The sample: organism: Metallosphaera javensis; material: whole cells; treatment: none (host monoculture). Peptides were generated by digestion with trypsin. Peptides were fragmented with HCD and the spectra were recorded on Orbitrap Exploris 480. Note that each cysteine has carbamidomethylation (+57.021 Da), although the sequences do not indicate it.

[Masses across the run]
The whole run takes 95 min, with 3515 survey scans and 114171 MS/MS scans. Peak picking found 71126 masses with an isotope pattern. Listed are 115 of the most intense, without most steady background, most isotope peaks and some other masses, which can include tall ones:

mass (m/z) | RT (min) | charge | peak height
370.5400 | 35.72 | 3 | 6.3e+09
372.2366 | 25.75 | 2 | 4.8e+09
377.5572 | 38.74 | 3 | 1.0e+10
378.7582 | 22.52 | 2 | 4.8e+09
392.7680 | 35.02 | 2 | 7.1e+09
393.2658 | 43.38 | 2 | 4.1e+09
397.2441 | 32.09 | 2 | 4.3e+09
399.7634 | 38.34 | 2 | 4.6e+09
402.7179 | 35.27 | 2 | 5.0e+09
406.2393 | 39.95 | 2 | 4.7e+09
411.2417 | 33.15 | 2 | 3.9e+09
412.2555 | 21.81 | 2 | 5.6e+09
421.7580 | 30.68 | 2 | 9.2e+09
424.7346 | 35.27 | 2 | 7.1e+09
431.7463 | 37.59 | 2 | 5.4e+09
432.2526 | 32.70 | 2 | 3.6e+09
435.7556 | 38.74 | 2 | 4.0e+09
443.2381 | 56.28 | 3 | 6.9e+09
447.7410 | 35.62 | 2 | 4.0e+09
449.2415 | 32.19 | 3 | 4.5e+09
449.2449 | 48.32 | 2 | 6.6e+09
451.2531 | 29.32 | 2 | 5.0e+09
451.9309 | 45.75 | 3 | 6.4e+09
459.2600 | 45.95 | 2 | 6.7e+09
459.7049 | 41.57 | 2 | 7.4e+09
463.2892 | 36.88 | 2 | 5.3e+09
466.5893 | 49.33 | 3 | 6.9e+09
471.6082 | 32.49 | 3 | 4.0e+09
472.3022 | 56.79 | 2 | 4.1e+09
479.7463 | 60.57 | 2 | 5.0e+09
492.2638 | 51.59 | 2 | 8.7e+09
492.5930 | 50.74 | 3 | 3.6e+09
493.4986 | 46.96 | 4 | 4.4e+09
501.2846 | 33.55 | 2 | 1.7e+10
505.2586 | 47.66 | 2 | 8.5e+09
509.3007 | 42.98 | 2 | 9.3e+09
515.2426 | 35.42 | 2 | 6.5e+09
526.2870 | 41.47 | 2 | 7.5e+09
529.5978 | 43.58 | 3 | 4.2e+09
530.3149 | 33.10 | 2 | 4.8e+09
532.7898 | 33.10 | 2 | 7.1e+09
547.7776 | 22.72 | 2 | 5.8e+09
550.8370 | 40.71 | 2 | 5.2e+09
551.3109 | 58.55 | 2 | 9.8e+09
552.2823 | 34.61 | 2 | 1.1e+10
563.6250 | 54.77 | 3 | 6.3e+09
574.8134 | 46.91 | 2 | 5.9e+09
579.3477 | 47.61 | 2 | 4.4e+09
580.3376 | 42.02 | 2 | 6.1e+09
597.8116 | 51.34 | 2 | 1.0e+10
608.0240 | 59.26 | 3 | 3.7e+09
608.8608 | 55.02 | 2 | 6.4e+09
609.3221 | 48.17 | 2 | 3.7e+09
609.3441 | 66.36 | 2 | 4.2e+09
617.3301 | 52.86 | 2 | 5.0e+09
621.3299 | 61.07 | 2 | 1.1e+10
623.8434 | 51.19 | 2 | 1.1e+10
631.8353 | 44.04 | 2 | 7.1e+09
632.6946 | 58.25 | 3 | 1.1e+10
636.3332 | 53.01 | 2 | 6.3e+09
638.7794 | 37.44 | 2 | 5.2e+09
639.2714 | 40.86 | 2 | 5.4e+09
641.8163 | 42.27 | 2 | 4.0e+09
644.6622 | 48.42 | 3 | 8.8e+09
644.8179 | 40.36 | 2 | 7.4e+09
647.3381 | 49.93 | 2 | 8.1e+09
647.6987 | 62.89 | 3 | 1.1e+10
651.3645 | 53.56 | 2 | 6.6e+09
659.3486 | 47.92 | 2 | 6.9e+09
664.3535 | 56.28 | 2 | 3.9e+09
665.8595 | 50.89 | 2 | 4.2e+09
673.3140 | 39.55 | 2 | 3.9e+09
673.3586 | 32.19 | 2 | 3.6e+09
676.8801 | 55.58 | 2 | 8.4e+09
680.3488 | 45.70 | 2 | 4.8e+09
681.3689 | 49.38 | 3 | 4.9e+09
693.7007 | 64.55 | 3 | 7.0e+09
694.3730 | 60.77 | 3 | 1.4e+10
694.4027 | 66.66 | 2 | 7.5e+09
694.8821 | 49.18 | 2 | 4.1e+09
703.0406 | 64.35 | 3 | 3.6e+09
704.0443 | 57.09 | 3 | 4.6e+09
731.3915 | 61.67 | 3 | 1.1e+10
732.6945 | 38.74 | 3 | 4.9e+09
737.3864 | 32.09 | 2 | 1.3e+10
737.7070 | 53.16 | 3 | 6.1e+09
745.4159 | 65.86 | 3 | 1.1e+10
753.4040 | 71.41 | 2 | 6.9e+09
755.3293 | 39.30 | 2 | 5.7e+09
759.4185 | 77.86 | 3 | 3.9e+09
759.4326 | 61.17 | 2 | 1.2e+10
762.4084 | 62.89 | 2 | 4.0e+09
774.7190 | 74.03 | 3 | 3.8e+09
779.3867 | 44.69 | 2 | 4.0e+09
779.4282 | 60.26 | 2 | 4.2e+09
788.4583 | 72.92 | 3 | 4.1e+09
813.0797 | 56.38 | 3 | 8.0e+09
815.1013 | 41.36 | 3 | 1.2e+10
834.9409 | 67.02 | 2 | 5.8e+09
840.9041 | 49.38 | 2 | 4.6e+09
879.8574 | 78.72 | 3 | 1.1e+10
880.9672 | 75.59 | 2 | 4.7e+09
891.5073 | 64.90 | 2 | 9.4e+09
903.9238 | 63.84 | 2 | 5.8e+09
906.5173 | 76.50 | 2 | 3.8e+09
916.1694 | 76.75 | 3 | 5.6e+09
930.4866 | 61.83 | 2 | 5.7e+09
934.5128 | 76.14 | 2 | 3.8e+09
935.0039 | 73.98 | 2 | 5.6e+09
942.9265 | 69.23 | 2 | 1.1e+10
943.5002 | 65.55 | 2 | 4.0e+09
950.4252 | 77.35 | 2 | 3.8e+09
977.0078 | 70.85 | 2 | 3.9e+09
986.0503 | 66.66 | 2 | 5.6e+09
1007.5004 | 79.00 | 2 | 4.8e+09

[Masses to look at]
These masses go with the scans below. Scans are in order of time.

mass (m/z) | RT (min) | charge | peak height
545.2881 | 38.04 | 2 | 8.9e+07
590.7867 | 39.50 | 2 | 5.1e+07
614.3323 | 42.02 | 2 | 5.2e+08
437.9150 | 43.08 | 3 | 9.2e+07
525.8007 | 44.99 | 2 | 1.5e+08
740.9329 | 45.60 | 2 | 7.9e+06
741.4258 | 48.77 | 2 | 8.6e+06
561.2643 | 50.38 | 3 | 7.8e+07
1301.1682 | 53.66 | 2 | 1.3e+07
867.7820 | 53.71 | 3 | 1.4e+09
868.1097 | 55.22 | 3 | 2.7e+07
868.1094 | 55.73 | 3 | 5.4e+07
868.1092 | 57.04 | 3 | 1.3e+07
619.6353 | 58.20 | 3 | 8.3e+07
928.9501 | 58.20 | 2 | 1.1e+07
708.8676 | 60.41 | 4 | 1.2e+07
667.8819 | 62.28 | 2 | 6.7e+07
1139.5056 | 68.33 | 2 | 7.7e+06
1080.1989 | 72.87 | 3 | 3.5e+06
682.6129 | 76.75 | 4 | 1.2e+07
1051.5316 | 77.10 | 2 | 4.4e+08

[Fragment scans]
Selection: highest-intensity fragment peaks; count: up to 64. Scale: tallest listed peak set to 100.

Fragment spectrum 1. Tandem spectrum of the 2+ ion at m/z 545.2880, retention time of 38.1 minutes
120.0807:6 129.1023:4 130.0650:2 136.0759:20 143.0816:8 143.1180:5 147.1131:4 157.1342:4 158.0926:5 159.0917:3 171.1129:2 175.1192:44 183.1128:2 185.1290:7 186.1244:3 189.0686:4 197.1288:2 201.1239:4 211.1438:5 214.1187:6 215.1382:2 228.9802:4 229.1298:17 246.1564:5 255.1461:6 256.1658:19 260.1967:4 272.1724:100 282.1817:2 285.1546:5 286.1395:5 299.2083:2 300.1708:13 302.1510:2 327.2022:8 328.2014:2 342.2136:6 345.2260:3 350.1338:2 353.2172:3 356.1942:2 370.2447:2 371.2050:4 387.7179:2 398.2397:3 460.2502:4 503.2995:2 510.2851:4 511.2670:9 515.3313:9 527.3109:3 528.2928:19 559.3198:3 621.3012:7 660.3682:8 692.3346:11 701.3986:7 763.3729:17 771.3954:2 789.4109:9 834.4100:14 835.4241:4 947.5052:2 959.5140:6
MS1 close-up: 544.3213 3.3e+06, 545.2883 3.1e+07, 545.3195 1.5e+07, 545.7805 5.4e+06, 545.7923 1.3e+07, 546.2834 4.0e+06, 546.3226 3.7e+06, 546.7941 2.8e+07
Assigned peaks: 175.1192 y1+ | 272.1724 y2+ | 621.3012 y5+ | 692.3346 y6+ | 763.3729 y7+ | 834.4100 y8+ | 947.5052 y9+ | 143.0816 b2+ | 256.1658 b3+ | 327.2022 b4+ | 398.2397 b5+ | 158.0926 y1-NH3+ | 255.1461 y2-NH3+ | 302.1510 y5-H2O++ | 299.2083 a4+ | 370.2447 a5+ | 157.1342 int AL-CO | 185.1290 int AL | 214.1187 int AAA | 350.1338 int FSD | 120.0807 imm(F)
Peptide call: AALAAAFSDPR (99%)
Probable co-eluting peptide: MGIETVAVDR, charge 2, m/z 545.78; its peaks: 189.0686 b2+ | 460.2502 y4+ | 559.3198 y5+ | 660.3682 y6+ | 789.4109 y7+ | 959.5140 y9+

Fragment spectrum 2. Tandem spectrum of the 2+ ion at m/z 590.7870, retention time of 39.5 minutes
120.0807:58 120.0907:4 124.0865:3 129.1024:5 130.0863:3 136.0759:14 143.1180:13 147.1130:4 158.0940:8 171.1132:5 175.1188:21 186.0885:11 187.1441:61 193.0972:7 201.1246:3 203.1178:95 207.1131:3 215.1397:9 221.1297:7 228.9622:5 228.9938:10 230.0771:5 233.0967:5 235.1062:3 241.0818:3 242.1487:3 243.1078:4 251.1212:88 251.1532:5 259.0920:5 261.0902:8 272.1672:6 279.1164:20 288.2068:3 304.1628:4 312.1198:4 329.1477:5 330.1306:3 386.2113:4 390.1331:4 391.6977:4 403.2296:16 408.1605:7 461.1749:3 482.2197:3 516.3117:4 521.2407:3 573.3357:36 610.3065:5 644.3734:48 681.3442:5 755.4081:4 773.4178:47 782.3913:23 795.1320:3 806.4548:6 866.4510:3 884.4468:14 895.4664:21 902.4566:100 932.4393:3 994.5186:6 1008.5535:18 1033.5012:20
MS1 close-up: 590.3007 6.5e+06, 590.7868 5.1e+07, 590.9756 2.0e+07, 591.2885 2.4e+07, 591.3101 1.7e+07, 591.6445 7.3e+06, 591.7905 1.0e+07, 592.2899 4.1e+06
Assigned peaks: 175.1188 y1+ | 304.1628 y2+ | 403.2296 y3+ | 516.3117 y4+ | 573.3357 y5+ | 644.3734 y6+ | 773.4178 y7+ | 902.4566 y8+ | 1033.5012 y9+ | 279.1164 b2+ | 408.1605 b3+ | 158.0940 y1-NH3+ | 755.4081 y7-H2O+ | 884.4468 y8-H2O+ | 251.1212 a2+ | 143.1180 int GI-CO | 171.1132 int GI | 233.0967 int ME-CO | 241.0818 int EE-H2O | 242.1487 int AGI | 259.0920 int EE | 261.0902 int ME | 312.1198 int EEA-H2O | 330.1306 int EEA | 390.1331 int MEE | 120.0807 imm(F)
Peptide call: FMEEAGIVER (99%)

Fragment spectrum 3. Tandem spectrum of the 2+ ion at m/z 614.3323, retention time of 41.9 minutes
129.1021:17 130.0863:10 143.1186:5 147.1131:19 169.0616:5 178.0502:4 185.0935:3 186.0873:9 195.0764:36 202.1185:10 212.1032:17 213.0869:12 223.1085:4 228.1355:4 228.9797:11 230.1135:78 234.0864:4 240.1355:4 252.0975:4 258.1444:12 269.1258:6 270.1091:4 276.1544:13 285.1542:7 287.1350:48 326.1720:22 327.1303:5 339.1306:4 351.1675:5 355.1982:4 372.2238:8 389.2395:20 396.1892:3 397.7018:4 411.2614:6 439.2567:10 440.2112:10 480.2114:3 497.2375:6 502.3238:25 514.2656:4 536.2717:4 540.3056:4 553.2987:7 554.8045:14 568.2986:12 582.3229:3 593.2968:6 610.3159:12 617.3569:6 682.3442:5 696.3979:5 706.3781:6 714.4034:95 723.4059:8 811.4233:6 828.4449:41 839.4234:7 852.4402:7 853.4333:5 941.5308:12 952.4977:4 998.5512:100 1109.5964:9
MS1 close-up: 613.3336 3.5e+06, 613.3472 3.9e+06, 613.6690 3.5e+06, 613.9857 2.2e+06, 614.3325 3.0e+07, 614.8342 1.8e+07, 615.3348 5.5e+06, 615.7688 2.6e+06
Assigned peaks: 147.1131 y1+ | 276.1544 y2+ | 389.2395 y3+ | 502.3238 y4+ | 617.3569 y5+ | 714.4034 y6+ | 828.4449 y7+ | 941.5308 y8+ | 998.5512 y9+ | 230.1135 b2+ | 287.1350 b3+ | 514.2656 b5+ | 839.4234 b8+ | 129.1021 y1-H2O+ | 130.0863 y1-NH3+ | 258.1444 y2-H2O+ | 696.3979 y6-H2O+ | 811.4233 y7-NH3+ | 554.8045 y10-H2O++ | 212.1032 b2-H2O+ | 213.0869 b2-NH3+ | 269.1258 b3-H2O+ | 270.1091 b3-NH3+ | 497.2375 b5-NH3+ | 202.1185 a2+ | 186.0873 int QG | 228.1355 int LN | 285.1542 int GLN | 326.1720 int PDI | 327.1303 int NPD | 439.2567 int PDIL | 440.2112 int LNPD | 568.2986 int PDILE
Peptide call: TQGLNPDILEK (99%)

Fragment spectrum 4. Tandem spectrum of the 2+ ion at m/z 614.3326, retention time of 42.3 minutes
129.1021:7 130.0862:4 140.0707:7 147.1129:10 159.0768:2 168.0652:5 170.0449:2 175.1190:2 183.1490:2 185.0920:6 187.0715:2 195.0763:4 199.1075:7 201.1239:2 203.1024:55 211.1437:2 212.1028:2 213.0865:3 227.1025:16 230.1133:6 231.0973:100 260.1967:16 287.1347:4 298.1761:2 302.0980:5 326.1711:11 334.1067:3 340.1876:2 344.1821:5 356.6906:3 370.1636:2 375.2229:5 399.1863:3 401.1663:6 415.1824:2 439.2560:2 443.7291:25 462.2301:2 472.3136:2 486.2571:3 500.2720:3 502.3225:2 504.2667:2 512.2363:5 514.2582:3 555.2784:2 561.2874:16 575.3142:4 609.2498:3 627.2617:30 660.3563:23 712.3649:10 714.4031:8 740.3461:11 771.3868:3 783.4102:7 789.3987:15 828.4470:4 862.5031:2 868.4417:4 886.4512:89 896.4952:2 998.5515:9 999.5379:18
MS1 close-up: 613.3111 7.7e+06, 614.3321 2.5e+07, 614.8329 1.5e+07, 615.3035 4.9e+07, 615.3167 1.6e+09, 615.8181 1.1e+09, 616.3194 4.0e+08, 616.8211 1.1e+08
The same precursor as scan 3 and at about the same time. Recurring here: that scan's b2+, b3+, b5+, y1+, y4+, y6+, y7+ and y9+.
Assigned peaks: 147.1129 y1+ | 502.3225 y4+ | 714.4031 y6+ | 828.4470 y7+ | 998.5515 y9+ | 230.1133 b2+ | 287.1347 b3+ | 514.2582 b5+ | 129.1021 y1-H2O+ | 130.0862 y1-NH3+ | 212.1028 b2-H2O+ | 213.0865 b2-NH3+
Peptide call: TQGLNPDILEK (85%)
Probable co-eluting peptide: TELPEVGEDIK, charge 2, m/z 615.32; its peaks: 231.0973 b2+ | 260.1967 y2+ | 344.1821 b3+ | 375.2229 y3+ | 504.2667 y4+ | 561.2874 y5+ | 660.3563 y6+ | 789.3987 y7+ | 886.4512 y8+ | 999.5379 y9+

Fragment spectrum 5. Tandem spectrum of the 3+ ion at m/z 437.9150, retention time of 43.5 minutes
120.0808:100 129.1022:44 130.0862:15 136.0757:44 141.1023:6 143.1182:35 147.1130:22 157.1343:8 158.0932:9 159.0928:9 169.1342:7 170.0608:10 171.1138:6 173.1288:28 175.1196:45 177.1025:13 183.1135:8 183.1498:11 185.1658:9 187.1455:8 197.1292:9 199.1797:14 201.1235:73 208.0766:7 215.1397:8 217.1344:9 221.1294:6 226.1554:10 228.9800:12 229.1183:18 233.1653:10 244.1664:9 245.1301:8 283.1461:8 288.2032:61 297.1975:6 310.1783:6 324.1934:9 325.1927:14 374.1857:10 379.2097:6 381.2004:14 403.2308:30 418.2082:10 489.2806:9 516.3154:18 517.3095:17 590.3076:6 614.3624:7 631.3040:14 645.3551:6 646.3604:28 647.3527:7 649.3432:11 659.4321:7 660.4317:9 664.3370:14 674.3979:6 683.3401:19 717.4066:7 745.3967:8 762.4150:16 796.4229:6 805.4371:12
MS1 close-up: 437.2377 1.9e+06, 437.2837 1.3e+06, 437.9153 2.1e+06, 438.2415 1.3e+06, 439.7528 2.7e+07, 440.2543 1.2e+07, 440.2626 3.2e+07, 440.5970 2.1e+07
Assigned peaks: 175.1196 y1+ | 288.2032 y2+ | 403.2308 y3+ | 516.3154 y4+ | 683.3401 b5+ | 796.4229 b6+ | 158.0932 y1-NH3+ | 221.1294 a2+ | 120.0808 imm(F) | 136.0757 imm(Y)
Peptide call: FTK[+14.0157]YEILDIR (55%); else FTKYE[+14.0157]ILDIR (25%)
Too few site-determining ions to place the modification firmly.

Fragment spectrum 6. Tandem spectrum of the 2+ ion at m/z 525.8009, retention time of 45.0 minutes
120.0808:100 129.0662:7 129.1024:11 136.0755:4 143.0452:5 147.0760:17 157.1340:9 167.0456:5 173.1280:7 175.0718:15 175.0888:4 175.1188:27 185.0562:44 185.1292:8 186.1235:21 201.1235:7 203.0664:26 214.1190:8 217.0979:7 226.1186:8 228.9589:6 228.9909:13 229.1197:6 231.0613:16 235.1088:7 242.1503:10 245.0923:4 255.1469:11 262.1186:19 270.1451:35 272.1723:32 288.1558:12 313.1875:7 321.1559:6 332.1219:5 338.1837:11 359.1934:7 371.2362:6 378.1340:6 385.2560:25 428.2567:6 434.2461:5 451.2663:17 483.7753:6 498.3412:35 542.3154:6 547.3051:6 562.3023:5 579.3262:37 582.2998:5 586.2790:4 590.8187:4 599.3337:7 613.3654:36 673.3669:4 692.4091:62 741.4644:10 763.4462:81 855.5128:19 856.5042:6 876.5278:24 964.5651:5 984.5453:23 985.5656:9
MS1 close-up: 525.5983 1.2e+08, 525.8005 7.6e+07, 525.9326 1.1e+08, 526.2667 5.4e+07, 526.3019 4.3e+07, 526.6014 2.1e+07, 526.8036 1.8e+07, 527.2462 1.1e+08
Assigned peaks: 175.1188 y1+ | 338.1837 y2+ | 451.2663 y3+ | 579.3262 y4+ | 692.4091 y5+ | 763.4462 y6+ | 876.5278 y7+ | 175.0718 b2+ | 288.1558 b3+ | 359.1934 b4+ | 321.1559 y2-NH3+ | 562.3023 y4-NH3+ | 270.1451 b3-H2O+ | 147.0760 a2+ | 313.1875 int ALQ | 136.0755 imm(Y)
Peptide call: SSLALQLYR (99%)

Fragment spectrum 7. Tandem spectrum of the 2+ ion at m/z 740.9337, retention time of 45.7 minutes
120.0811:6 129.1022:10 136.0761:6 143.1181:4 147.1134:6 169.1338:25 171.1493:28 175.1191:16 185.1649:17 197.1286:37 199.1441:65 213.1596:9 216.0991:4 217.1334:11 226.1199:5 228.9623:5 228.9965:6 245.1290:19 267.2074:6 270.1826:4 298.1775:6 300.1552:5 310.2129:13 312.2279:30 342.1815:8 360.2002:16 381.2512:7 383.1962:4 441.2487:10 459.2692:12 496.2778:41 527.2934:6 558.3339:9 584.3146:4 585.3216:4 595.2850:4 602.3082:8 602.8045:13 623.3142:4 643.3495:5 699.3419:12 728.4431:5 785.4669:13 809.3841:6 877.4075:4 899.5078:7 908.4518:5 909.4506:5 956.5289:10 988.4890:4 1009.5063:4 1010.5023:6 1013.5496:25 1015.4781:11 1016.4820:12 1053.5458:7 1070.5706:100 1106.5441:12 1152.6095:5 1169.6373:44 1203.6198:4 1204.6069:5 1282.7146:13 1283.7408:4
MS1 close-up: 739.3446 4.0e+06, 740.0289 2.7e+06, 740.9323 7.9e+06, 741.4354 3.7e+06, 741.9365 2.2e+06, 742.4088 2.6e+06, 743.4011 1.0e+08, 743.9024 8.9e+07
Assigned peaks: 175.1191 y1+ | 360.2002 y3+ | 459.2692 y4+ | 558.3339 y5+ | 728.4431 y7+ | 785.4669 y8+ | 899.5078 y9+ | 956.5289 y10+ | 1013.5496 y11+ | 1070.5706 y12+ | 1169.6373 y13+ | 585.3216 y13++ | 1282.7146 y14+ | 199.1441 b2+ | 312.2279 b3+ | 1053.5458 y12-NH3+ | 1152.6095 y13-NH3+ | 171.1493 a2+ | 185.1649 int VI-CO | 213.1596 int VI | 270.1826 int IVG
Peptide call: VVIVGGGNGGLVVANR (99%)

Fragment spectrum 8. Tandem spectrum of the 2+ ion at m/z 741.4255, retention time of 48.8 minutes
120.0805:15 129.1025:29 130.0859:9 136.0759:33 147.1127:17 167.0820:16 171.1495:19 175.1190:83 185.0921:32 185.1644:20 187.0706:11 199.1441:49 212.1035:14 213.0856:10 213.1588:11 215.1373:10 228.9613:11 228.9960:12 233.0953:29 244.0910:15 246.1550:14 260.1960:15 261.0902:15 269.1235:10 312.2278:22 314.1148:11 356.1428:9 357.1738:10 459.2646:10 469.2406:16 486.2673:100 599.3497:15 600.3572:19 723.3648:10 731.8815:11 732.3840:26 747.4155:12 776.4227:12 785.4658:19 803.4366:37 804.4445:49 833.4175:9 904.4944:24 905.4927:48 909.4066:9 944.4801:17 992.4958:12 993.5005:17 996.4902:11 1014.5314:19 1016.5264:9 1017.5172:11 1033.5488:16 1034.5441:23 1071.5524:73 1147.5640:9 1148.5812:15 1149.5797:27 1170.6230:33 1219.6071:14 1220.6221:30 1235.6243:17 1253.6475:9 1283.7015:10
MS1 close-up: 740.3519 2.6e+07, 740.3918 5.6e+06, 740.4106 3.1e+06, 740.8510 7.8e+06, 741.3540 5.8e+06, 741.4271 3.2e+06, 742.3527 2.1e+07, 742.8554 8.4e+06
Compared with scan 7, the neutral mass is about 0.98 Da heavier. Shared peaks include that scan's b2+, b3+, y1+, y4+ and y8+. Moved by the same mass: that scan's y11+ to 1014.5314, y12+ to 1071.5524, y13+ to 1170.6230, y14+ to 1283.7015.
Assigned peaks: 175.1190 y1+ | 459.2646 y4+ | 785.4658 y8+ | 1014.5314 y11+ | 1071.5524 y12+ | 1170.6230 y13+ | 1283.7015 y14+ | 199.1441 b2+ | 312.2278 b3+ | 171.1495 a2+
Peptide call: VVIVGGGN[+0.9840]GGLVVANR (85%)

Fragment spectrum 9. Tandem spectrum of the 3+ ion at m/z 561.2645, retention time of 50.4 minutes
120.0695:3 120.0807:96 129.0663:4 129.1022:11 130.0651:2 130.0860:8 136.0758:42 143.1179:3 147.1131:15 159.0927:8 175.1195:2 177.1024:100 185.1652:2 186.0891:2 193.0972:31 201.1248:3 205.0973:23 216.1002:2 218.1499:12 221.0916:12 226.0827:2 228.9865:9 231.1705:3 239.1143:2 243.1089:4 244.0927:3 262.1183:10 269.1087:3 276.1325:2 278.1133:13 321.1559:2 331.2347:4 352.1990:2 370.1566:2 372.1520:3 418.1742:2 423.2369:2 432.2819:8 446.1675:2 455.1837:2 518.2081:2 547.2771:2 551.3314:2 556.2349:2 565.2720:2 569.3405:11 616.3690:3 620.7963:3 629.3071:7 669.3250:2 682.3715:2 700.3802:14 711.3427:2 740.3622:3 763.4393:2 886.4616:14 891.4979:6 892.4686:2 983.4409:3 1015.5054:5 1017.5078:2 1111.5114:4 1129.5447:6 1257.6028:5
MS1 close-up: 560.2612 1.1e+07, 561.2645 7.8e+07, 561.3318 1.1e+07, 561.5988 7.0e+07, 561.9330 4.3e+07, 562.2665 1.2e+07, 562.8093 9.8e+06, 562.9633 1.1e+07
Assigned peaks: 147.1131 y1+ | 218.1499 y2+ | 331.2347 y3+ | 432.2819 y4+ | 569.3405 y5+ | 700.3802 y6+ | 886.4616 y7+ | 1015.5054 y8+ | 1129.5447 y9+ | 565.2720 y9++ | 1257.6028 y11+ | 629.3071 y11++ | 205.0973 b2+ | 262.1183 b3+ | 129.1022 y1-H2O+ | 130.0860 y1-NH3+ | 201.1248 y2-NH3+ | 551.3314 y5-H2O+ | 682.3715 y6-H2O+ | 620.7963 y11-NH3++ | 177.1024 a2+ | 129.0663 int GA | 186.0891 int AN | 193.0972 int GY-CO | 216.1002 int NE-CO | 221.0916 int GY | 226.0827 int NE-H2O | 239.1143 int HT | 243.1089 int GAN | 244.0927 int NE | 269.1087 int MH | 278.1133 int GYG | 352.1990 int HTL | 370.1566 int MHT | 372.1520 int GANE | 423.2369 int HTLA | 455.1837 int WMH | 556.2349 int WMHT | 120.0807 imm(F) | 136.0758 imm(Y) | 159.0927 imm(W)
Peptide call: GFGYGANEWMHTLAK (99%)

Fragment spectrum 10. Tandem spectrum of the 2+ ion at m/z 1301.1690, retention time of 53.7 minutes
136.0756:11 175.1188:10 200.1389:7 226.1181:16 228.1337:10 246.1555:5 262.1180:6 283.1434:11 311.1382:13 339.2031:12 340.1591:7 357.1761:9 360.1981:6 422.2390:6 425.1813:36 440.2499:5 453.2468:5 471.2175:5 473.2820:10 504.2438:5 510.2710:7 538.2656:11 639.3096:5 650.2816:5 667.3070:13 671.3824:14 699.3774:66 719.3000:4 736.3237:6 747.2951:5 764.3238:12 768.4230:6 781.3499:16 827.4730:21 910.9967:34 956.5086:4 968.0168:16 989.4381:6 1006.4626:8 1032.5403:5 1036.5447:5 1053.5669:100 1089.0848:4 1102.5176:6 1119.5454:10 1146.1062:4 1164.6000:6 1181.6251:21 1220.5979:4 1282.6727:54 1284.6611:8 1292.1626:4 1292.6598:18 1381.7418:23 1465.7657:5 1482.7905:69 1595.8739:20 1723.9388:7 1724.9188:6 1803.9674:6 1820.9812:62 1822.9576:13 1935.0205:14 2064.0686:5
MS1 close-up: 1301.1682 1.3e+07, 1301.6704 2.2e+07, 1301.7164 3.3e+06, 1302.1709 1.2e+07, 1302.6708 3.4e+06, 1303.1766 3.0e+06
Assigned peaks: 175.1188 y1+ | 246.1555 y2+ | 360.1981 y3+ | 473.2820 y4+ | 699.3774 y6+ | 827.4730 y7+ | 956.5086 y8+ | 1053.5669 y9+ | 1181.6251 y10+ | 1282.6727 y11+ | 1381.7418 y12+ | 1482.7905 y13+ | 1595.8739 y14+ | 1723.9388 y15+ | 1820.9812 y16+ | 910.9967 y16++ | 1935.0205 y17+ | 968.0168 y17++ | 2064.0686 y18+ | 1032.5403 y18++ | 1089.0848 y19++ | 1146.1062 y20++ | 311.1382 b2+ | 425.1813 b3+ | 538.2656 b4+ | 667.3070 b5+ | 781.3499 b6+ | 1006.4626 b8+ | 1119.5454 b9+ | 1220.5979 b10+ | 1036.5447 y9-NH3+ | 1164.6000 y10-NH3+ | 1465.7657 y13-NH3+ | 1803.9674 y16-NH3+ | 650.2816 b5-NH3+ | 764.3238 b6-NH3+ | 989.4381 b8-NH3+ | 1102.5176 b9-NH3+ | 283.1434 a2+ | 510.2710 a4+ | 639.3096 a5+ | 1292.1626 prec-H2O++ | 1292.6598 prec-NH3++ | 200.1389 int NL-CO | 226.1181 int PQ | 228.1337 int NL | 262.1180 int FN | 339.2031 int PQI | 340.1591 int NPQ | 357.1761 int NLE | 440.2499 int PQIT | 453.2468 int NPQI | 471.2175 int NLEN | 504.2438 int FNLE | 136.0756 imm(Y)
Peptide call: YFNLENPQITVTQPEKPELNAR (99%)

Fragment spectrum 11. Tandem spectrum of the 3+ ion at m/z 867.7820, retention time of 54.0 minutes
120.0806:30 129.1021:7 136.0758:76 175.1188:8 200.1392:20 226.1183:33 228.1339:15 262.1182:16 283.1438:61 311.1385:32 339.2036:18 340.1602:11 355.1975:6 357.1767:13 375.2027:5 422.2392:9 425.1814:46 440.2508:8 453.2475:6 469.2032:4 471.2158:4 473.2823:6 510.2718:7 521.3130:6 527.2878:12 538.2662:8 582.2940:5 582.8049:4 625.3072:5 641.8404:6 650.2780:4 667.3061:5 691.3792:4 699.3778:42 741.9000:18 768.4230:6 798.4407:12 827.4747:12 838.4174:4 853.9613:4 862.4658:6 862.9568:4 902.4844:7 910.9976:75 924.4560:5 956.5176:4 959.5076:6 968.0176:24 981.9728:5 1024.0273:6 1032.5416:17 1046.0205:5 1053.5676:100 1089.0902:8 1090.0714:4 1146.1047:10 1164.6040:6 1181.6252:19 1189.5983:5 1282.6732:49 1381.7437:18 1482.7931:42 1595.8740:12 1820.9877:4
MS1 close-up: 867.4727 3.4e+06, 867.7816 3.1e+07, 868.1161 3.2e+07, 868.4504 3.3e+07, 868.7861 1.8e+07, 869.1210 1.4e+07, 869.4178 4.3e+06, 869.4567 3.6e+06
The same neutral mass as scan 10, in a different charge state and at about the same time. The peaks in common include scan 10's y13+, y14+, y16+, y16++, y17++, y18++, y19++ and y20++.
Assigned peaks: 175.1188 y1+ | 473.2823 y4+ | 699.3778 y6+ | 827.4747 y7+ | 956.5176 y8+ | 1053.5676 y9+ | 527.2878 y9++ | 1181.6252 y10+ | 1282.6732 y11+ | 641.8404 y11++ | 1381.7437 y12+ | 691.3792 y12++ | 1482.7931 y13+ | 741.9000 y13++ | 1595.8740 y14+ | 798.4407 y14++ | 862.4658 y15++ | 1820.9877 y16+ | 910.9976 y16++ | 968.0176 y17++ | 1032.5416 y18++ | 1089.0902 y19++ | 1146.1047 y20++ | 311.1385 b2+ | 425.1814 b3+ | 538.2662 b4+ | 667.3061 b5+ | 1164.6040 y10-NH3+ | 582.8049 y10-NH3++ | 853.9613 y15-NH3++ | 902.4844 y16-NH3++ | 959.5076 y17-NH3++ | 1024.0273 y18-NH3++ | 650.2780 b5-NH3+ | 283.1438 a2+ | 510.2718 a4+ | 200.1392 int NL-CO | 226.1183 int PQ | 228.1339 int NL | 262.1182 int FN | 339.2036 int PQI | 340.1602 int NPQ | 355.1975 int PEK | 357.1767 int NLE | 375.2027 int FNL | 440.2508 int PQIT | 453.2475 int NPQI | 469.2032 int ENPQ | 471.2158 int NLEN | 120.0806 imm(F) | 136.0758 imm(Y)
Peptide call: YFNLENPQITVTQPEKPELNAR (99%)

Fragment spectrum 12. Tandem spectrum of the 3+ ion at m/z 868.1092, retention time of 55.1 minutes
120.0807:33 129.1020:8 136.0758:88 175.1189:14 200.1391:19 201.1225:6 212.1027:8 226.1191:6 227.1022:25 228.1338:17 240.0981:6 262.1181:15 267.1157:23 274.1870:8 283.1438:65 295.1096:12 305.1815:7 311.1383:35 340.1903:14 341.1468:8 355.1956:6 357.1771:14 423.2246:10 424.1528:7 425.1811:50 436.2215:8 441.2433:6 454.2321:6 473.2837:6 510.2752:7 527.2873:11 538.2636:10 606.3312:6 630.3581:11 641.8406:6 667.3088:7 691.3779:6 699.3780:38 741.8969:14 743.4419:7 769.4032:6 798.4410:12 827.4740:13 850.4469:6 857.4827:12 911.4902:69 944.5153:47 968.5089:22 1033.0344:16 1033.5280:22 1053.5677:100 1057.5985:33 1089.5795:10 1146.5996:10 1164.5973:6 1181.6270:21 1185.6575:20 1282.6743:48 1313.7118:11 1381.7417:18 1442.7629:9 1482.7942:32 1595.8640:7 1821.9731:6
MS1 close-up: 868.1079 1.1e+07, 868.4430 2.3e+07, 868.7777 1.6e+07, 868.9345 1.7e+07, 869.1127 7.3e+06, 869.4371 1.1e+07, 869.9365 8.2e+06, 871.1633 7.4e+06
Compared with scan 11, this peptide measures about 0.98 Da heavier. Recurring here: that scan's y11+, y11++, y12+, y12++, y13+, y13++, y14+ and y14++. Moved by the same mass, divided by the ion's charge: that scan's y16+ to 1821.9731, y16++ to 911.4902, y17++ to 968.5089, y18++ to 1033.0344, y19++ to 1089.5795.
Assigned peaks: 175.1189 y1+ | 473.2837 y4+ | 699.3780 y6+ | 827.4740 y7+ | 1053.5677 y9+ | 527.2873 y9++ | 1181.6270 y10+ | 1282.6743 y11+ | 641.8406 y11++ | 1381.7417 y12+ | 691.3779 y12++ | 1482.7942 y13+ | 741.8969 y13++ | 1595.8640 y14+ | 798.4410 y14++ | 1821.9731 y16+ | 911.4902 y16++ | 968.5089 y17++ | 1033.0344 y18++ | 1089.5795 y19++ | 1146.5996 y20++ | 311.1383 b2+ | 425.1811 b3+ | 538.2636 b4+ | 667.3088 b5+ | 1164.5973 y10-NH3+ | 283.1438 a2+ | 200.1391 int NL-CO | 201.1225 int TV | 212.1027 int NP | 226.1191 int QP | 227.1022 int PQ[+0.9840] | 228.1338 int NL | 262.1181 int FN | 341.1468 int ENP | 355.1956 int PEK | 357.1771 int NLE | 454.2321 int LENP | 120.0807 imm(F) | 136.0758 imm(Y) | 1033.5280 y18++ isotope
Peptide call: YFNLENPQ[+0.9840]ITVTQPEKPELNAR (95%)

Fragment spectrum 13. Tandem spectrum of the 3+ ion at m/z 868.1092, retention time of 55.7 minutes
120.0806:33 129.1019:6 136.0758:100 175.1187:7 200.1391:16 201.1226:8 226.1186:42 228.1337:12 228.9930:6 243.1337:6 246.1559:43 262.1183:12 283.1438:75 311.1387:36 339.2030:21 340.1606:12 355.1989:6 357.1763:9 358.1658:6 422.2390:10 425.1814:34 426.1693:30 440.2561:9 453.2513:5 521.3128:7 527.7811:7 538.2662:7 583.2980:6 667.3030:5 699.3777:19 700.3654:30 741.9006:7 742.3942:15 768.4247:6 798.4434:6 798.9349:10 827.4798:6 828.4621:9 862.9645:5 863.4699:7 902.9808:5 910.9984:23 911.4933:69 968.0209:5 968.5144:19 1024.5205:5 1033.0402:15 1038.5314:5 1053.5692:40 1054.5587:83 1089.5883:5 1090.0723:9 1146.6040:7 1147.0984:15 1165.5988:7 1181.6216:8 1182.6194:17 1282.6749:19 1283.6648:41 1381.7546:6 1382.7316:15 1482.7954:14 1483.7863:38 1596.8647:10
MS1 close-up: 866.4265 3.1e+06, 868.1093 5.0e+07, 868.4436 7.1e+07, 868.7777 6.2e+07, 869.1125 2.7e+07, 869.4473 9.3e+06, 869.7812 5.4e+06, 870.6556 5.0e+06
Same precursor as scan 12. A modification may sit on another residue here, which would move the fragments between the two sites. The peaks in common include scan 12's b4+, b5+, y1+, y16++, y17++, y18++, y19++ and y20++.
Assigned peaks: 175.1187 y1+ | 246.1559 y2+ | 700.3654 y6+ | 828.4621 y7+ | 1054.5587 y9+ | 527.7811 y9++ | 1182.6194 y10+ | 1283.6648 y11+ | 1382.7316 y12+ | 1483.7863 y13+ | 742.3942 y13++ | 1596.8647 y14+ | 798.9349 y14++ | 862.9645 y15++ | 911.4933 y16++ | 968.5144 y17++ | 1033.0402 y18++ | 1089.5883 y19++ | 1146.6040 y20++ | 311.1387 b2+ | 425.1814 b3+ | 538.2662 b4+ | 667.3030 b5+ | 1165.5988 y10-NH3+ | 583.2980 y10-NH3++ | 902.9808 y16-NH3++ | 1024.5205 y18-NH3++ | 283.1438 a2+ | 200.1391 int NL-CO | 201.1226 int TV | 226.1186 int PQ | 228.1337 int NL | 243.1337 int LE | 262.1183 int FN | 339.2030 int PQI | 340.1606 int NPQ | 355.1989 int PEK | 357.1763 int NLE | 120.0806 imm(F) | 136.0758 imm(Y) | 863.4699 y15++ isotope | 1147.0984 y20++ isotope
Peptide call: YFNLENPQITVTQPEKPELN[+0.9840]AR (98%)

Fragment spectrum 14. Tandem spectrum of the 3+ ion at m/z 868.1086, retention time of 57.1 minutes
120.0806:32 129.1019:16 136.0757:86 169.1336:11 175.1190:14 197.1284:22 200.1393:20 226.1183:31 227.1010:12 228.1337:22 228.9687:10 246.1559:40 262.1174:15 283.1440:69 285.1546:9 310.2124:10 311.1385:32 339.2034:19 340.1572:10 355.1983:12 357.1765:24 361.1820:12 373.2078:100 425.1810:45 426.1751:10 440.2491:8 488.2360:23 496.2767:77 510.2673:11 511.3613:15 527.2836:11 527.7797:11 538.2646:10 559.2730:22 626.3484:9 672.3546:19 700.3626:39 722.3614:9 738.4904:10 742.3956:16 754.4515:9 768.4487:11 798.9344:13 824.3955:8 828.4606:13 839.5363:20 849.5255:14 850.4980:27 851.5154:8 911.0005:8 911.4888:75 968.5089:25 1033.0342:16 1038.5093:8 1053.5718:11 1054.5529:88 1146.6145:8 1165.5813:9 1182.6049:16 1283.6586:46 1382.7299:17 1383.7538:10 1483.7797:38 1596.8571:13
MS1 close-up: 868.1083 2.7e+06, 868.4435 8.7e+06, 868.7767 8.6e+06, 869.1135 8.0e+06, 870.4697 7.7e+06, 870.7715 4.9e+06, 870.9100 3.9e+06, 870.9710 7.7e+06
The same precursor as scan 12, but 2 min later. A modification may sit on another residue here, which would move the fragments between the two sites. Recurring here: that scan's b2+, b3+, b4+, y1+, y16++, y17++ and y18++.
Assigned peaks: 175.1190 y1+ | 246.1559 y2+ | 361.1820 y3+ | 700.3626 y6+ | 828.4606 y7+ | 1054.5529 y9+ | 527.7797 y9++ | 1182.6049 y10+ | 1283.6586 y11+ | 1382.7299 y12+ | 1483.7797 y13+ | 742.3956 y13++ | 1596.8571 y14+ | 798.9344 y14++ | 911.4888 y16++ | 968.5089 y17++ | 1033.0342 y18++ | 311.1385 b2+ | 425.1810 b3+ | 538.2646 b4+ | 1165.5813 y10-NH3+ | 283.1440 a2+ | 510.2673 a4+ | 200.1393 int NL-CO | 226.1183 int PQ | 227.1010 int PE | 228.1337 int NL | 262.1174 int FN | 339.2034 int PQI | 355.1983 int PEK | 357.1765 int NLE | 440.2491 int PQIT | 120.0806 imm(F) | 136.0757 imm(Y)
Peptide call: YFNLENPQITVTQPEKPELN[+0.9840]AR (99%)

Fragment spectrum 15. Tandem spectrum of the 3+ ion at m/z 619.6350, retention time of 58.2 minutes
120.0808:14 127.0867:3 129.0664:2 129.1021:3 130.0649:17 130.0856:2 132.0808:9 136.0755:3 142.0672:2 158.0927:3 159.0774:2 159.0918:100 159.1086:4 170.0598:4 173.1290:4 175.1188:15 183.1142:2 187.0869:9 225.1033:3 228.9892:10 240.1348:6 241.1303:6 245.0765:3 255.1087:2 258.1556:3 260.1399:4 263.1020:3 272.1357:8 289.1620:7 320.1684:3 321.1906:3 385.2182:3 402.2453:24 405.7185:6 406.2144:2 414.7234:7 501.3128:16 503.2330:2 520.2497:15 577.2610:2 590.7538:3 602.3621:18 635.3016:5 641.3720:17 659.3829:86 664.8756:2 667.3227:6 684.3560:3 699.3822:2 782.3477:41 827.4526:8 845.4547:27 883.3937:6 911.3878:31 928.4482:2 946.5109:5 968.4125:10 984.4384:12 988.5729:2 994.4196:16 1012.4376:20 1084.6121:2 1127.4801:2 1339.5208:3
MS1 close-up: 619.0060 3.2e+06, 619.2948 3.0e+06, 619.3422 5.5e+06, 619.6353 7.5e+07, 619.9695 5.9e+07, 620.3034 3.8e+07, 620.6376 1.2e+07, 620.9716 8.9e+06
Assigned peaks: 175.1188 y1+ | 289.1620 y2+ | 402.2453 y3+ | 501.3128 y4+ | 602.3621 y5+ | 659.3829 y6+ | 845.4547 y7+ | 946.5109 y8+ | 258.1556 b2+ | 520.2497 b4+ | 667.3227 b5+ | 782.3477 b6+ | 911.3878 b7+ | 1012.4376 b8+ | 158.0927 y1-NH3+ | 272.1357 y2-NH3+ | 385.2182 y3-NH3+ | 641.3720 y6-H2O+ | 321.1906 y6-H2O++ | 827.4526 y7-H2O+ | 414.7234 y7-NH3++ | 241.1303 b2-NH3+ | 994.4196 b8-H2O+ | 590.7538 b9-H2O++ | 883.3937 a7+ | 984.4384 a8+ | 159.0774 int GT | 245.0765 int DE | 263.1020 int FD | 120.0808 imm(F) | 159.0918 imm(W)
Peptide call: TRFDFDETWGTVINR (99%)

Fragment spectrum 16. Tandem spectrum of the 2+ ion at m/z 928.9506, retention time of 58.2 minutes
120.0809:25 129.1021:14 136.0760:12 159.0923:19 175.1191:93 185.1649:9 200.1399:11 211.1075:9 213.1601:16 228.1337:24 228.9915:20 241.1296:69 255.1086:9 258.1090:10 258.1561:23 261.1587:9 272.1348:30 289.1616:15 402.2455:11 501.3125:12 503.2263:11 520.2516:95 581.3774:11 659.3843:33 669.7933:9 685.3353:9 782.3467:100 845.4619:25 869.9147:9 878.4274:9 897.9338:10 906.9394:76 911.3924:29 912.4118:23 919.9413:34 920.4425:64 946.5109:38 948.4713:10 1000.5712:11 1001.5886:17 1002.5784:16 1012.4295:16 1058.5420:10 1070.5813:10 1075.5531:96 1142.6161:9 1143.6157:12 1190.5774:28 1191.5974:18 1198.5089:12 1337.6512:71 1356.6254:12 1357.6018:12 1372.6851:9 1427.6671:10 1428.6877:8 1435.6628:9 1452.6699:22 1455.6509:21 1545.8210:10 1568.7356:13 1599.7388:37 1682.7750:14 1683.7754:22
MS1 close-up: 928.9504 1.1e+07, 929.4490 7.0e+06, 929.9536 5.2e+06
The same neutral mass as scan 15, in a different charge state and at about the same time. Recurring here: scan 15's b8+, y1+, y2+, y3+, y4+, y6+, y7+ and y8+.
Assigned peaks: 175.1191 y1+ | 289.1616 y2+ | 402.2455 y3+ | 501.3125 y4+ | 659.3843 y6+ | 845.4619 y7+ | 946.5109 y8+ | 1075.5531 y9+ | 1190.5774 y10+ | 1337.6512 y11+ | 1452.6699 y12+ | 1599.7388 y13+ | 878.4274 y14++ | 258.1561 b2+ | 520.2516 b4+ | 782.3467 b6+ | 911.3924 b7+ | 1012.4295 b8+ | 1198.5089 b9+ | 1455.6509 b12+ | 1568.7356 b13+ | 1682.7750 b14+ | 272.1348 y2-NH3+ | 869.9147 y14-NH3++ | 241.1296 b2-NH3+ | 503.2263 b4-NH3+ | 669.7933 b11-H2O++ | 1427.6671 a12+ | 919.9413 prec-H2O++ | 920.4425 prec-NH3++ | 185.1649 int VI-CO | 200.1399 int IN-CO | 213.1601 int VI | 228.1337 int IN | 120.0809 imm(F) | 159.0923 imm(W) | 1683.7754 b14+ isotope
Peptide call: TRFDFDETWGTVINR (99%)

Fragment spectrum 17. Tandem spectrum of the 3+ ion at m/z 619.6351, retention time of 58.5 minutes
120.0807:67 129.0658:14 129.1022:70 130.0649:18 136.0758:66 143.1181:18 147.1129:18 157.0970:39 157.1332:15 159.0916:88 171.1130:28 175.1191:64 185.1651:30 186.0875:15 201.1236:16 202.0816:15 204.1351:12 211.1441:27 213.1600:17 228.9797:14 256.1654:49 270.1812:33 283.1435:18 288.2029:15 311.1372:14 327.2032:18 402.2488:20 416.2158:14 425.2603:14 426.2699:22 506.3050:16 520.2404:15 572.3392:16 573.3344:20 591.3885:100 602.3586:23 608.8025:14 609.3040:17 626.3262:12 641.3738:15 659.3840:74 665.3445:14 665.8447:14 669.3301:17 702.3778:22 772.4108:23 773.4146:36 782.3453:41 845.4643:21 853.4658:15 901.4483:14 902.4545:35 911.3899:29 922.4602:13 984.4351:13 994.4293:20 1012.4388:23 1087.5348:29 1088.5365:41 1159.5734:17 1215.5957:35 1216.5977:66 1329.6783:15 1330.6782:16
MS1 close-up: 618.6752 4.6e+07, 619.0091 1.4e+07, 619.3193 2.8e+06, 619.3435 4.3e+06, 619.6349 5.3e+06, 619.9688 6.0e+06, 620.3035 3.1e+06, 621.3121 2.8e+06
The same precursor as scan 15 and at about the same time. Shared peaks include that scan's b6+, b7+, b8+, y1+, y3+, y5+, y6+ and y7+.
Assigned peaks: 175.1191 y1+ | 402.2488 y3+ | 602.3586 y5+ | 659.3840 y6+ | 845.4643 y7+ | 669.3301 y11++ | 782.3453 b6+ | 911.3899 b7+ | 1012.4388 b8+ | 641.3738 y6-H2O+ | 994.4293 b8-H2O+ | 327.2032 int VIN | 120.0807 imm(F) | 159.0916 imm(W)
Peptide call: TRFDFDETWGTVINR (99%)

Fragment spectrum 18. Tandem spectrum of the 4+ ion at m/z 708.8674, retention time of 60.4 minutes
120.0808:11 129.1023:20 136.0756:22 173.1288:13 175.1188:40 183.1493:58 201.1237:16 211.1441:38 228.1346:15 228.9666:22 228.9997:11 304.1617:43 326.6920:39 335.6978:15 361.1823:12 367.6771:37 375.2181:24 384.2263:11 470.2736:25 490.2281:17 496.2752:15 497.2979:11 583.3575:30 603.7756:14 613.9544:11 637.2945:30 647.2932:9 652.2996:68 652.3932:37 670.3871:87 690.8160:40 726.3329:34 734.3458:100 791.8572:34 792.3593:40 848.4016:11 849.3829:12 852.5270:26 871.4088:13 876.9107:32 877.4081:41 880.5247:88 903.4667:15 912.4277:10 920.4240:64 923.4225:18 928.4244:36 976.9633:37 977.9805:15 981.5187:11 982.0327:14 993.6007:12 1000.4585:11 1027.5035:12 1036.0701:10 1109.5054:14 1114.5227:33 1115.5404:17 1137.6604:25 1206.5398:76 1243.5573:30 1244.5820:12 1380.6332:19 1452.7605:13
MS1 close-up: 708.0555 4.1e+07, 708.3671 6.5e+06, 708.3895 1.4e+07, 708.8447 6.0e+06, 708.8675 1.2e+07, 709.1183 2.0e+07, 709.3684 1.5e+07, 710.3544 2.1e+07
Assigned peaks: 175.1188 y1+ | 361.1823 y3+ | 490.2281 y4+ | 637.2945 y5+ | 734.3458 y6+ | 367.6771 y6++ | 871.4088 y7+ | 928.4244 y8+ | 1027.5035 y9+ | 1114.5227 y10+ | 1243.5573 y11+ | 1380.6332 y12+ | 690.8160 y12++ | 726.3329 y13++ | 791.8572 y14++ | 848.4016 y15++ | 876.9107 y16++ | 920.4240 y17++ | 613.9544 y17+++ | 976.9633 y18++ | 470.2736 b4+ | 583.3575 b5+ | 670.3871 b6+ | 335.6978 b6++ | 384.2263 b7++ | 880.5247 b8+ | 993.6007 b9+ | 1137.6604 b11+ | 903.4667 b17++ | 981.5187 b19++ | 326.6920 b6-H2O++ | 375.2181 b7-H2O++ | 852.5270 a8+ | 173.1288 int LS-CO | 183.1493 int PI-CO | 201.1237 int LS | 211.1441 int PI | 120.0808 imm(F) | 792.3593 y14++ isotope | 877.4081 y16++ isotope
Peptide call: RDVVLSPILSGIMAHESVGHPFEADR (99%)

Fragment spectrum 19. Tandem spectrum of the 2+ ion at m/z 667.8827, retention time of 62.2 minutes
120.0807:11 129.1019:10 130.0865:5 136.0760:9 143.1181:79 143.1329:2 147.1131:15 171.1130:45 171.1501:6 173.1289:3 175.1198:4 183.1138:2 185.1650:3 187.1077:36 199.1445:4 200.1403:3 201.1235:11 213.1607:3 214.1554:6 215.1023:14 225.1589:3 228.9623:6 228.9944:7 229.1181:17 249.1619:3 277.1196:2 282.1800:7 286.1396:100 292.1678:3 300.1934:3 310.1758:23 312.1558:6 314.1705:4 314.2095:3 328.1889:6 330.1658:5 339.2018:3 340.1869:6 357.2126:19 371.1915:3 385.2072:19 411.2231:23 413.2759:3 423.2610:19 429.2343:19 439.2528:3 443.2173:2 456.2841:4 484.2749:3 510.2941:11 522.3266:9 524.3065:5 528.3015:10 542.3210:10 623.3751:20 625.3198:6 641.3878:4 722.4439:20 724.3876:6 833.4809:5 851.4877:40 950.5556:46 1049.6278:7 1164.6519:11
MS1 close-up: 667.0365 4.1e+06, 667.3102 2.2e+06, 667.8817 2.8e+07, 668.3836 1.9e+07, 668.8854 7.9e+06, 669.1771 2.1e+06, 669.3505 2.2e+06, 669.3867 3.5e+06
Assigned peaks: 147.1131 y1+ | 310.1758 y2+ | 423.2610 y3+ | 522.3266 y4+ | 623.3751 y5+ | 722.4439 y6+ | 851.4877 y7+ | 950.5556 y8+ | 1049.6278 y9+ | 1164.6519 y10+ | 171.1130 b2+ | 286.1396 b3+ | 385.2072 b4+ | 484.2749 b5+ | 129.1019 y1-H2O+ | 130.0865 y1-NH3+ | 292.1678 y2-H2O+ | 833.4809 y7-H2O+ | 143.1181 a2+ | 357.2126 a4+ | 456.2841 a5+ | 171.1501 int VV-CO | 173.1289 int VT-CO | 183.1138 int VT-H2O | 185.1650 int VI-CO | 187.1077 int DV-CO | 199.1445 int VV | 201.1235 int VT | 213.1607 int VI | 215.1023 int DV | 229.1181 int LD | 282.1800 int VTV-H2O | 300.1934 int VTV | 312.1558 int EVT-H2O | 314.1705 int DVV | 314.2095 int TVI | 328.1889 int LDV | 330.1658 int EVT | 413.2759 int VTVI | 429.2343 int VEVT | 136.0760 imm(Y)
Peptide call: GLDVVEVTVIYK (99%)

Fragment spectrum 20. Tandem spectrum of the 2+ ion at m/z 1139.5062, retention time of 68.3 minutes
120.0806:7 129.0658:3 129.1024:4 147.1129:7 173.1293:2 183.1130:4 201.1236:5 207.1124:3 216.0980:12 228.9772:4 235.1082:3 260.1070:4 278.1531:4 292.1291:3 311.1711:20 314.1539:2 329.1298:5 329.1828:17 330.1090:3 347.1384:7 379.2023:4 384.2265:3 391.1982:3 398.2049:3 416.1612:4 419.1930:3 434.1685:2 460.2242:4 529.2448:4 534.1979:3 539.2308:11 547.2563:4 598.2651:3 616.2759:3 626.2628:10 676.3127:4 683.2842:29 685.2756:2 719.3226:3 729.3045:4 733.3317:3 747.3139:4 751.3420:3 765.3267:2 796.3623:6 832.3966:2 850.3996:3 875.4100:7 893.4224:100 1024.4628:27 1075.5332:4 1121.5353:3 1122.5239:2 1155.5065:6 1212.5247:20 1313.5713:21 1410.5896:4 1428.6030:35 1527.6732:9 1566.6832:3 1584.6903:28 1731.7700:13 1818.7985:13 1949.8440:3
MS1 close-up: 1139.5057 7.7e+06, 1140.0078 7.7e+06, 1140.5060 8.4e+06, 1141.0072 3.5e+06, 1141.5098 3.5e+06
Assigned peaks: 147.1129 y1+ | 278.1531 y2+ | 379.2023 y3+ | 539.2308 y4+ | 626.2628 y5+ | 683.2842 y6+ | 796.3623 y7+ | 893.4224 y8+ | 1024.4628 y9+ | 1155.5065 y10+ | 1212.5247 y11+ | 1313.5713 y12+ | 1428.6030 y13+ | 1527.6732 y14+ | 1584.6903 y15+ | 1731.7700 y16+ | 1818.7985 y17+ | 1949.8440 y18+ | 201.1236 b2+ | 329.1828 b3+ | 460.2242 b4+ | 547.2563 b5+ | 751.3420 b7+ | 129.1024 y1-H2O+ | 875.4100 y8-H2O+ | 1410.5896 y13-H2O+ | 1566.6832 y15-H2O+ | 183.1130 b2-H2O+ | 311.1711 b3-H2O+ | 529.2448 b5-H2O+ | 676.3127 b6-H2O+ | 733.3317 b7-H2O+ | 832.3966 b8-H2O+ | 173.1293 a2+ | 207.1124 int SF-CO | 216.0980 int SQ | 235.1082 int SF | 260.1070 int QM | 292.1291 int SFG | 329.1298 int SQM-H2O | 347.1384 int SQM | 391.1982 int SFGV | 419.1930 int FGVD | 434.1685 int SQMS | 616.2759 int PLGSCT | 120.0806 imm(F)
Peptide call: LSQMSFGVDTGMMPLGSCTMK (99%)

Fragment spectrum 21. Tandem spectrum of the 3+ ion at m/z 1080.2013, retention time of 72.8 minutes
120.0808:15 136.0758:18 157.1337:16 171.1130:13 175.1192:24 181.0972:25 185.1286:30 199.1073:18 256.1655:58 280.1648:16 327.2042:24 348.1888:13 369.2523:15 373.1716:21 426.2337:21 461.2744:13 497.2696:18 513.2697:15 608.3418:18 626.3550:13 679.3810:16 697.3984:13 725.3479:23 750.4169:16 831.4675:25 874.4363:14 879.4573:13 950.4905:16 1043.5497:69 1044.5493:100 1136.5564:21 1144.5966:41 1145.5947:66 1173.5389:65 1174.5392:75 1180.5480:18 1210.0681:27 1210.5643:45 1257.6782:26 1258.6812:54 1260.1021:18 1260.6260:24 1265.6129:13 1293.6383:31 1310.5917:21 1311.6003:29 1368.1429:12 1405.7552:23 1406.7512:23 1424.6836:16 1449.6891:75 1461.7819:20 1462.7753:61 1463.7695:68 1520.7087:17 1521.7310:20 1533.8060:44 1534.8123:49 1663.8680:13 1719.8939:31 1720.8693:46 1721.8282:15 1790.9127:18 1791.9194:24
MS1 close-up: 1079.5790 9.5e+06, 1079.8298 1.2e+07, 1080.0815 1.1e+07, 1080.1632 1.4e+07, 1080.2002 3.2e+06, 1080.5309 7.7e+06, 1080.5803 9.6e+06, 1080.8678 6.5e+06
Assigned peaks: 608.3418 y5+ | 679.3810 y6+ | 750.4169 y7+ | 879.4573 y8+ | 950.4905 y9+ | 1136.5564 y11+ | 1265.6129 y12+ | 1449.6891 y14+ | 725.3479 y14++ | 1520.7087 y15+ | 874.4363 y17++ | 1293.6383 b11+ | 1180.5480 b22++ | 136.0758 imm(Y)
Peptide call: ESK[+14.0157]ELLEYMGVPTVQAPSEGEAEAAYLNAK (20%); else ESKE[+14.0157]LLEYMGVPTVQAPSEGEAEAAYLNAK (5%); else E[+14.0157]SKELLEYMGVPTVQAPSEGEAEAAYLNAK (5%); else ESKELLE[+14.0157]YMGVPTVQAPSEGEAEAAYLNAK (5%)
Too few site-determining ions to place the modification firmly.

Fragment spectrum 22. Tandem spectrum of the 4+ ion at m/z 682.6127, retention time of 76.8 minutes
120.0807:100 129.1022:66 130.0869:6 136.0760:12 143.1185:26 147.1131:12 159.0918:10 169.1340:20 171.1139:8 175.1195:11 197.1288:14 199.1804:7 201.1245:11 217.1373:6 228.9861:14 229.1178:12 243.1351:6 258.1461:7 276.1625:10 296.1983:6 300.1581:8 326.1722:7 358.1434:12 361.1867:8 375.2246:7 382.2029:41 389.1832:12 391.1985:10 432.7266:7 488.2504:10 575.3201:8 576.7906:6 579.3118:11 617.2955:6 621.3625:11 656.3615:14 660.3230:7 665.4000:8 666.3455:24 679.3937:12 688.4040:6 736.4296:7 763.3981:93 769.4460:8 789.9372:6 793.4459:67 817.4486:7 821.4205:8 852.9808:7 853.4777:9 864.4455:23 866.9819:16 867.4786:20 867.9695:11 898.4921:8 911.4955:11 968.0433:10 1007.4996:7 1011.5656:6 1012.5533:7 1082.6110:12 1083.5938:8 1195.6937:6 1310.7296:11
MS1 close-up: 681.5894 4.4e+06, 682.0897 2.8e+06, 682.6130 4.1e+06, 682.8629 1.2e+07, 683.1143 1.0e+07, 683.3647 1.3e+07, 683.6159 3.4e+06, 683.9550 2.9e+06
Assigned peaks: 147.1131 y1+ | 375.2246 y3+ | 579.3118 y5+ | 666.3455 y6+ | 763.3981 y7+ | 382.2029 y7++ | 864.4455 y8+ | 432.7266 y8++ | 793.4459 b14++ | 129.1022 y1-H2O+ | 130.0869 y1-NH3+ | 258.1461 y2-H2O+ | 143.1185 int LG-CO | 171.1139 int LG | 201.1245 int LS | 229.1178 int DL | 243.1351 int LE | 300.1581 int ELG | 389.1832 int PSGF | 391.1985 int SGFV | 488.2504 int PSGFV | 617.2955 int PSGFVE | 120.0807 imm(F)
Peptide call: FRDLSLELGREVLGFMTPSGFVEK (90%)

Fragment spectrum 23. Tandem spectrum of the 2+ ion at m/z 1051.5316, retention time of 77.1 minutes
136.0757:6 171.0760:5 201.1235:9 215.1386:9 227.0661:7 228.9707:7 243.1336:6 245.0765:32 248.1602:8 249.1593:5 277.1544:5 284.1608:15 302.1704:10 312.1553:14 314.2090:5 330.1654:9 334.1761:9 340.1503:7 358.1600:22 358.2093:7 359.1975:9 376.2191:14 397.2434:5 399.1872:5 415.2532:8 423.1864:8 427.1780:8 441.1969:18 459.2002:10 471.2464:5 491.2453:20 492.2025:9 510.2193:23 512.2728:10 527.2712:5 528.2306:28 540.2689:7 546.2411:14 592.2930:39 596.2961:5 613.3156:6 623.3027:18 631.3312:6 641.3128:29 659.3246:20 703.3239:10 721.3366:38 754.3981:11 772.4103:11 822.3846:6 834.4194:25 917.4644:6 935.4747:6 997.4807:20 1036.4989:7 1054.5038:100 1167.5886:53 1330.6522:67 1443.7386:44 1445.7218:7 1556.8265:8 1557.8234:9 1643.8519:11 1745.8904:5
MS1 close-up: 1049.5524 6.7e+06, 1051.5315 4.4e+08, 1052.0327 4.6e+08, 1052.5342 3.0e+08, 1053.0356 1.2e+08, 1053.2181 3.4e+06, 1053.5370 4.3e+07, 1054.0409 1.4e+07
Assigned peaks: nothing assigned
Peptide call: no peptide assigned

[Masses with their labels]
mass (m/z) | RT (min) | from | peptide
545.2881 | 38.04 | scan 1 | AALAAAFSDPR
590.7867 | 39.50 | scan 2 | FMEEAGIVER
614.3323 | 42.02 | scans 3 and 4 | TQGLNPDILEK
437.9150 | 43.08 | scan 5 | FTK[+14.0157]YEILDIR (site uncertain)
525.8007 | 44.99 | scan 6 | SSLALQLYR
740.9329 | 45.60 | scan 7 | VVIVGGGNGGLVVANR
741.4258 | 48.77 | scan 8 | VVIVGGGN[+0.9840]GGLVVANR
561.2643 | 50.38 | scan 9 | GFGYGANEWMHTLAK
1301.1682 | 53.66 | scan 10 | YFNLENPQITVTQPEKPELNAR
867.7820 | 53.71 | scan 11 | YFNLENPQITVTQPEKPELNAR
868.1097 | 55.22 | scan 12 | YFNLENPQ[+0.9840]ITVTQPEKPELNAR
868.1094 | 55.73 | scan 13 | YFNLENPQITVTQPEKPELN[+0.9840]AR
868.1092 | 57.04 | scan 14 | YFNLENPQITVTQPEKPELN[+0.9840]AR
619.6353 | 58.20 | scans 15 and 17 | TRFDFDETWGTVINR
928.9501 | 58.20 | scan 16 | TRFDFDETWGTVINR
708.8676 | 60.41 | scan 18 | RDVVLSPILSGIMAHESVGHPFEADR
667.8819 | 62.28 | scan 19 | GLDVVEVTVIYK
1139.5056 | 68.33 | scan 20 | LSQMSFGVDTGMMPLGSCTMK
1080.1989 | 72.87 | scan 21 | ESK[+14.0157]ELLEYMGVPTVQAPSEGEAEAAYLNAK (only a guess)
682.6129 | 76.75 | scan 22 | FRDLSLELGREVLGFMTPSGFVEK
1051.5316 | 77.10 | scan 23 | no label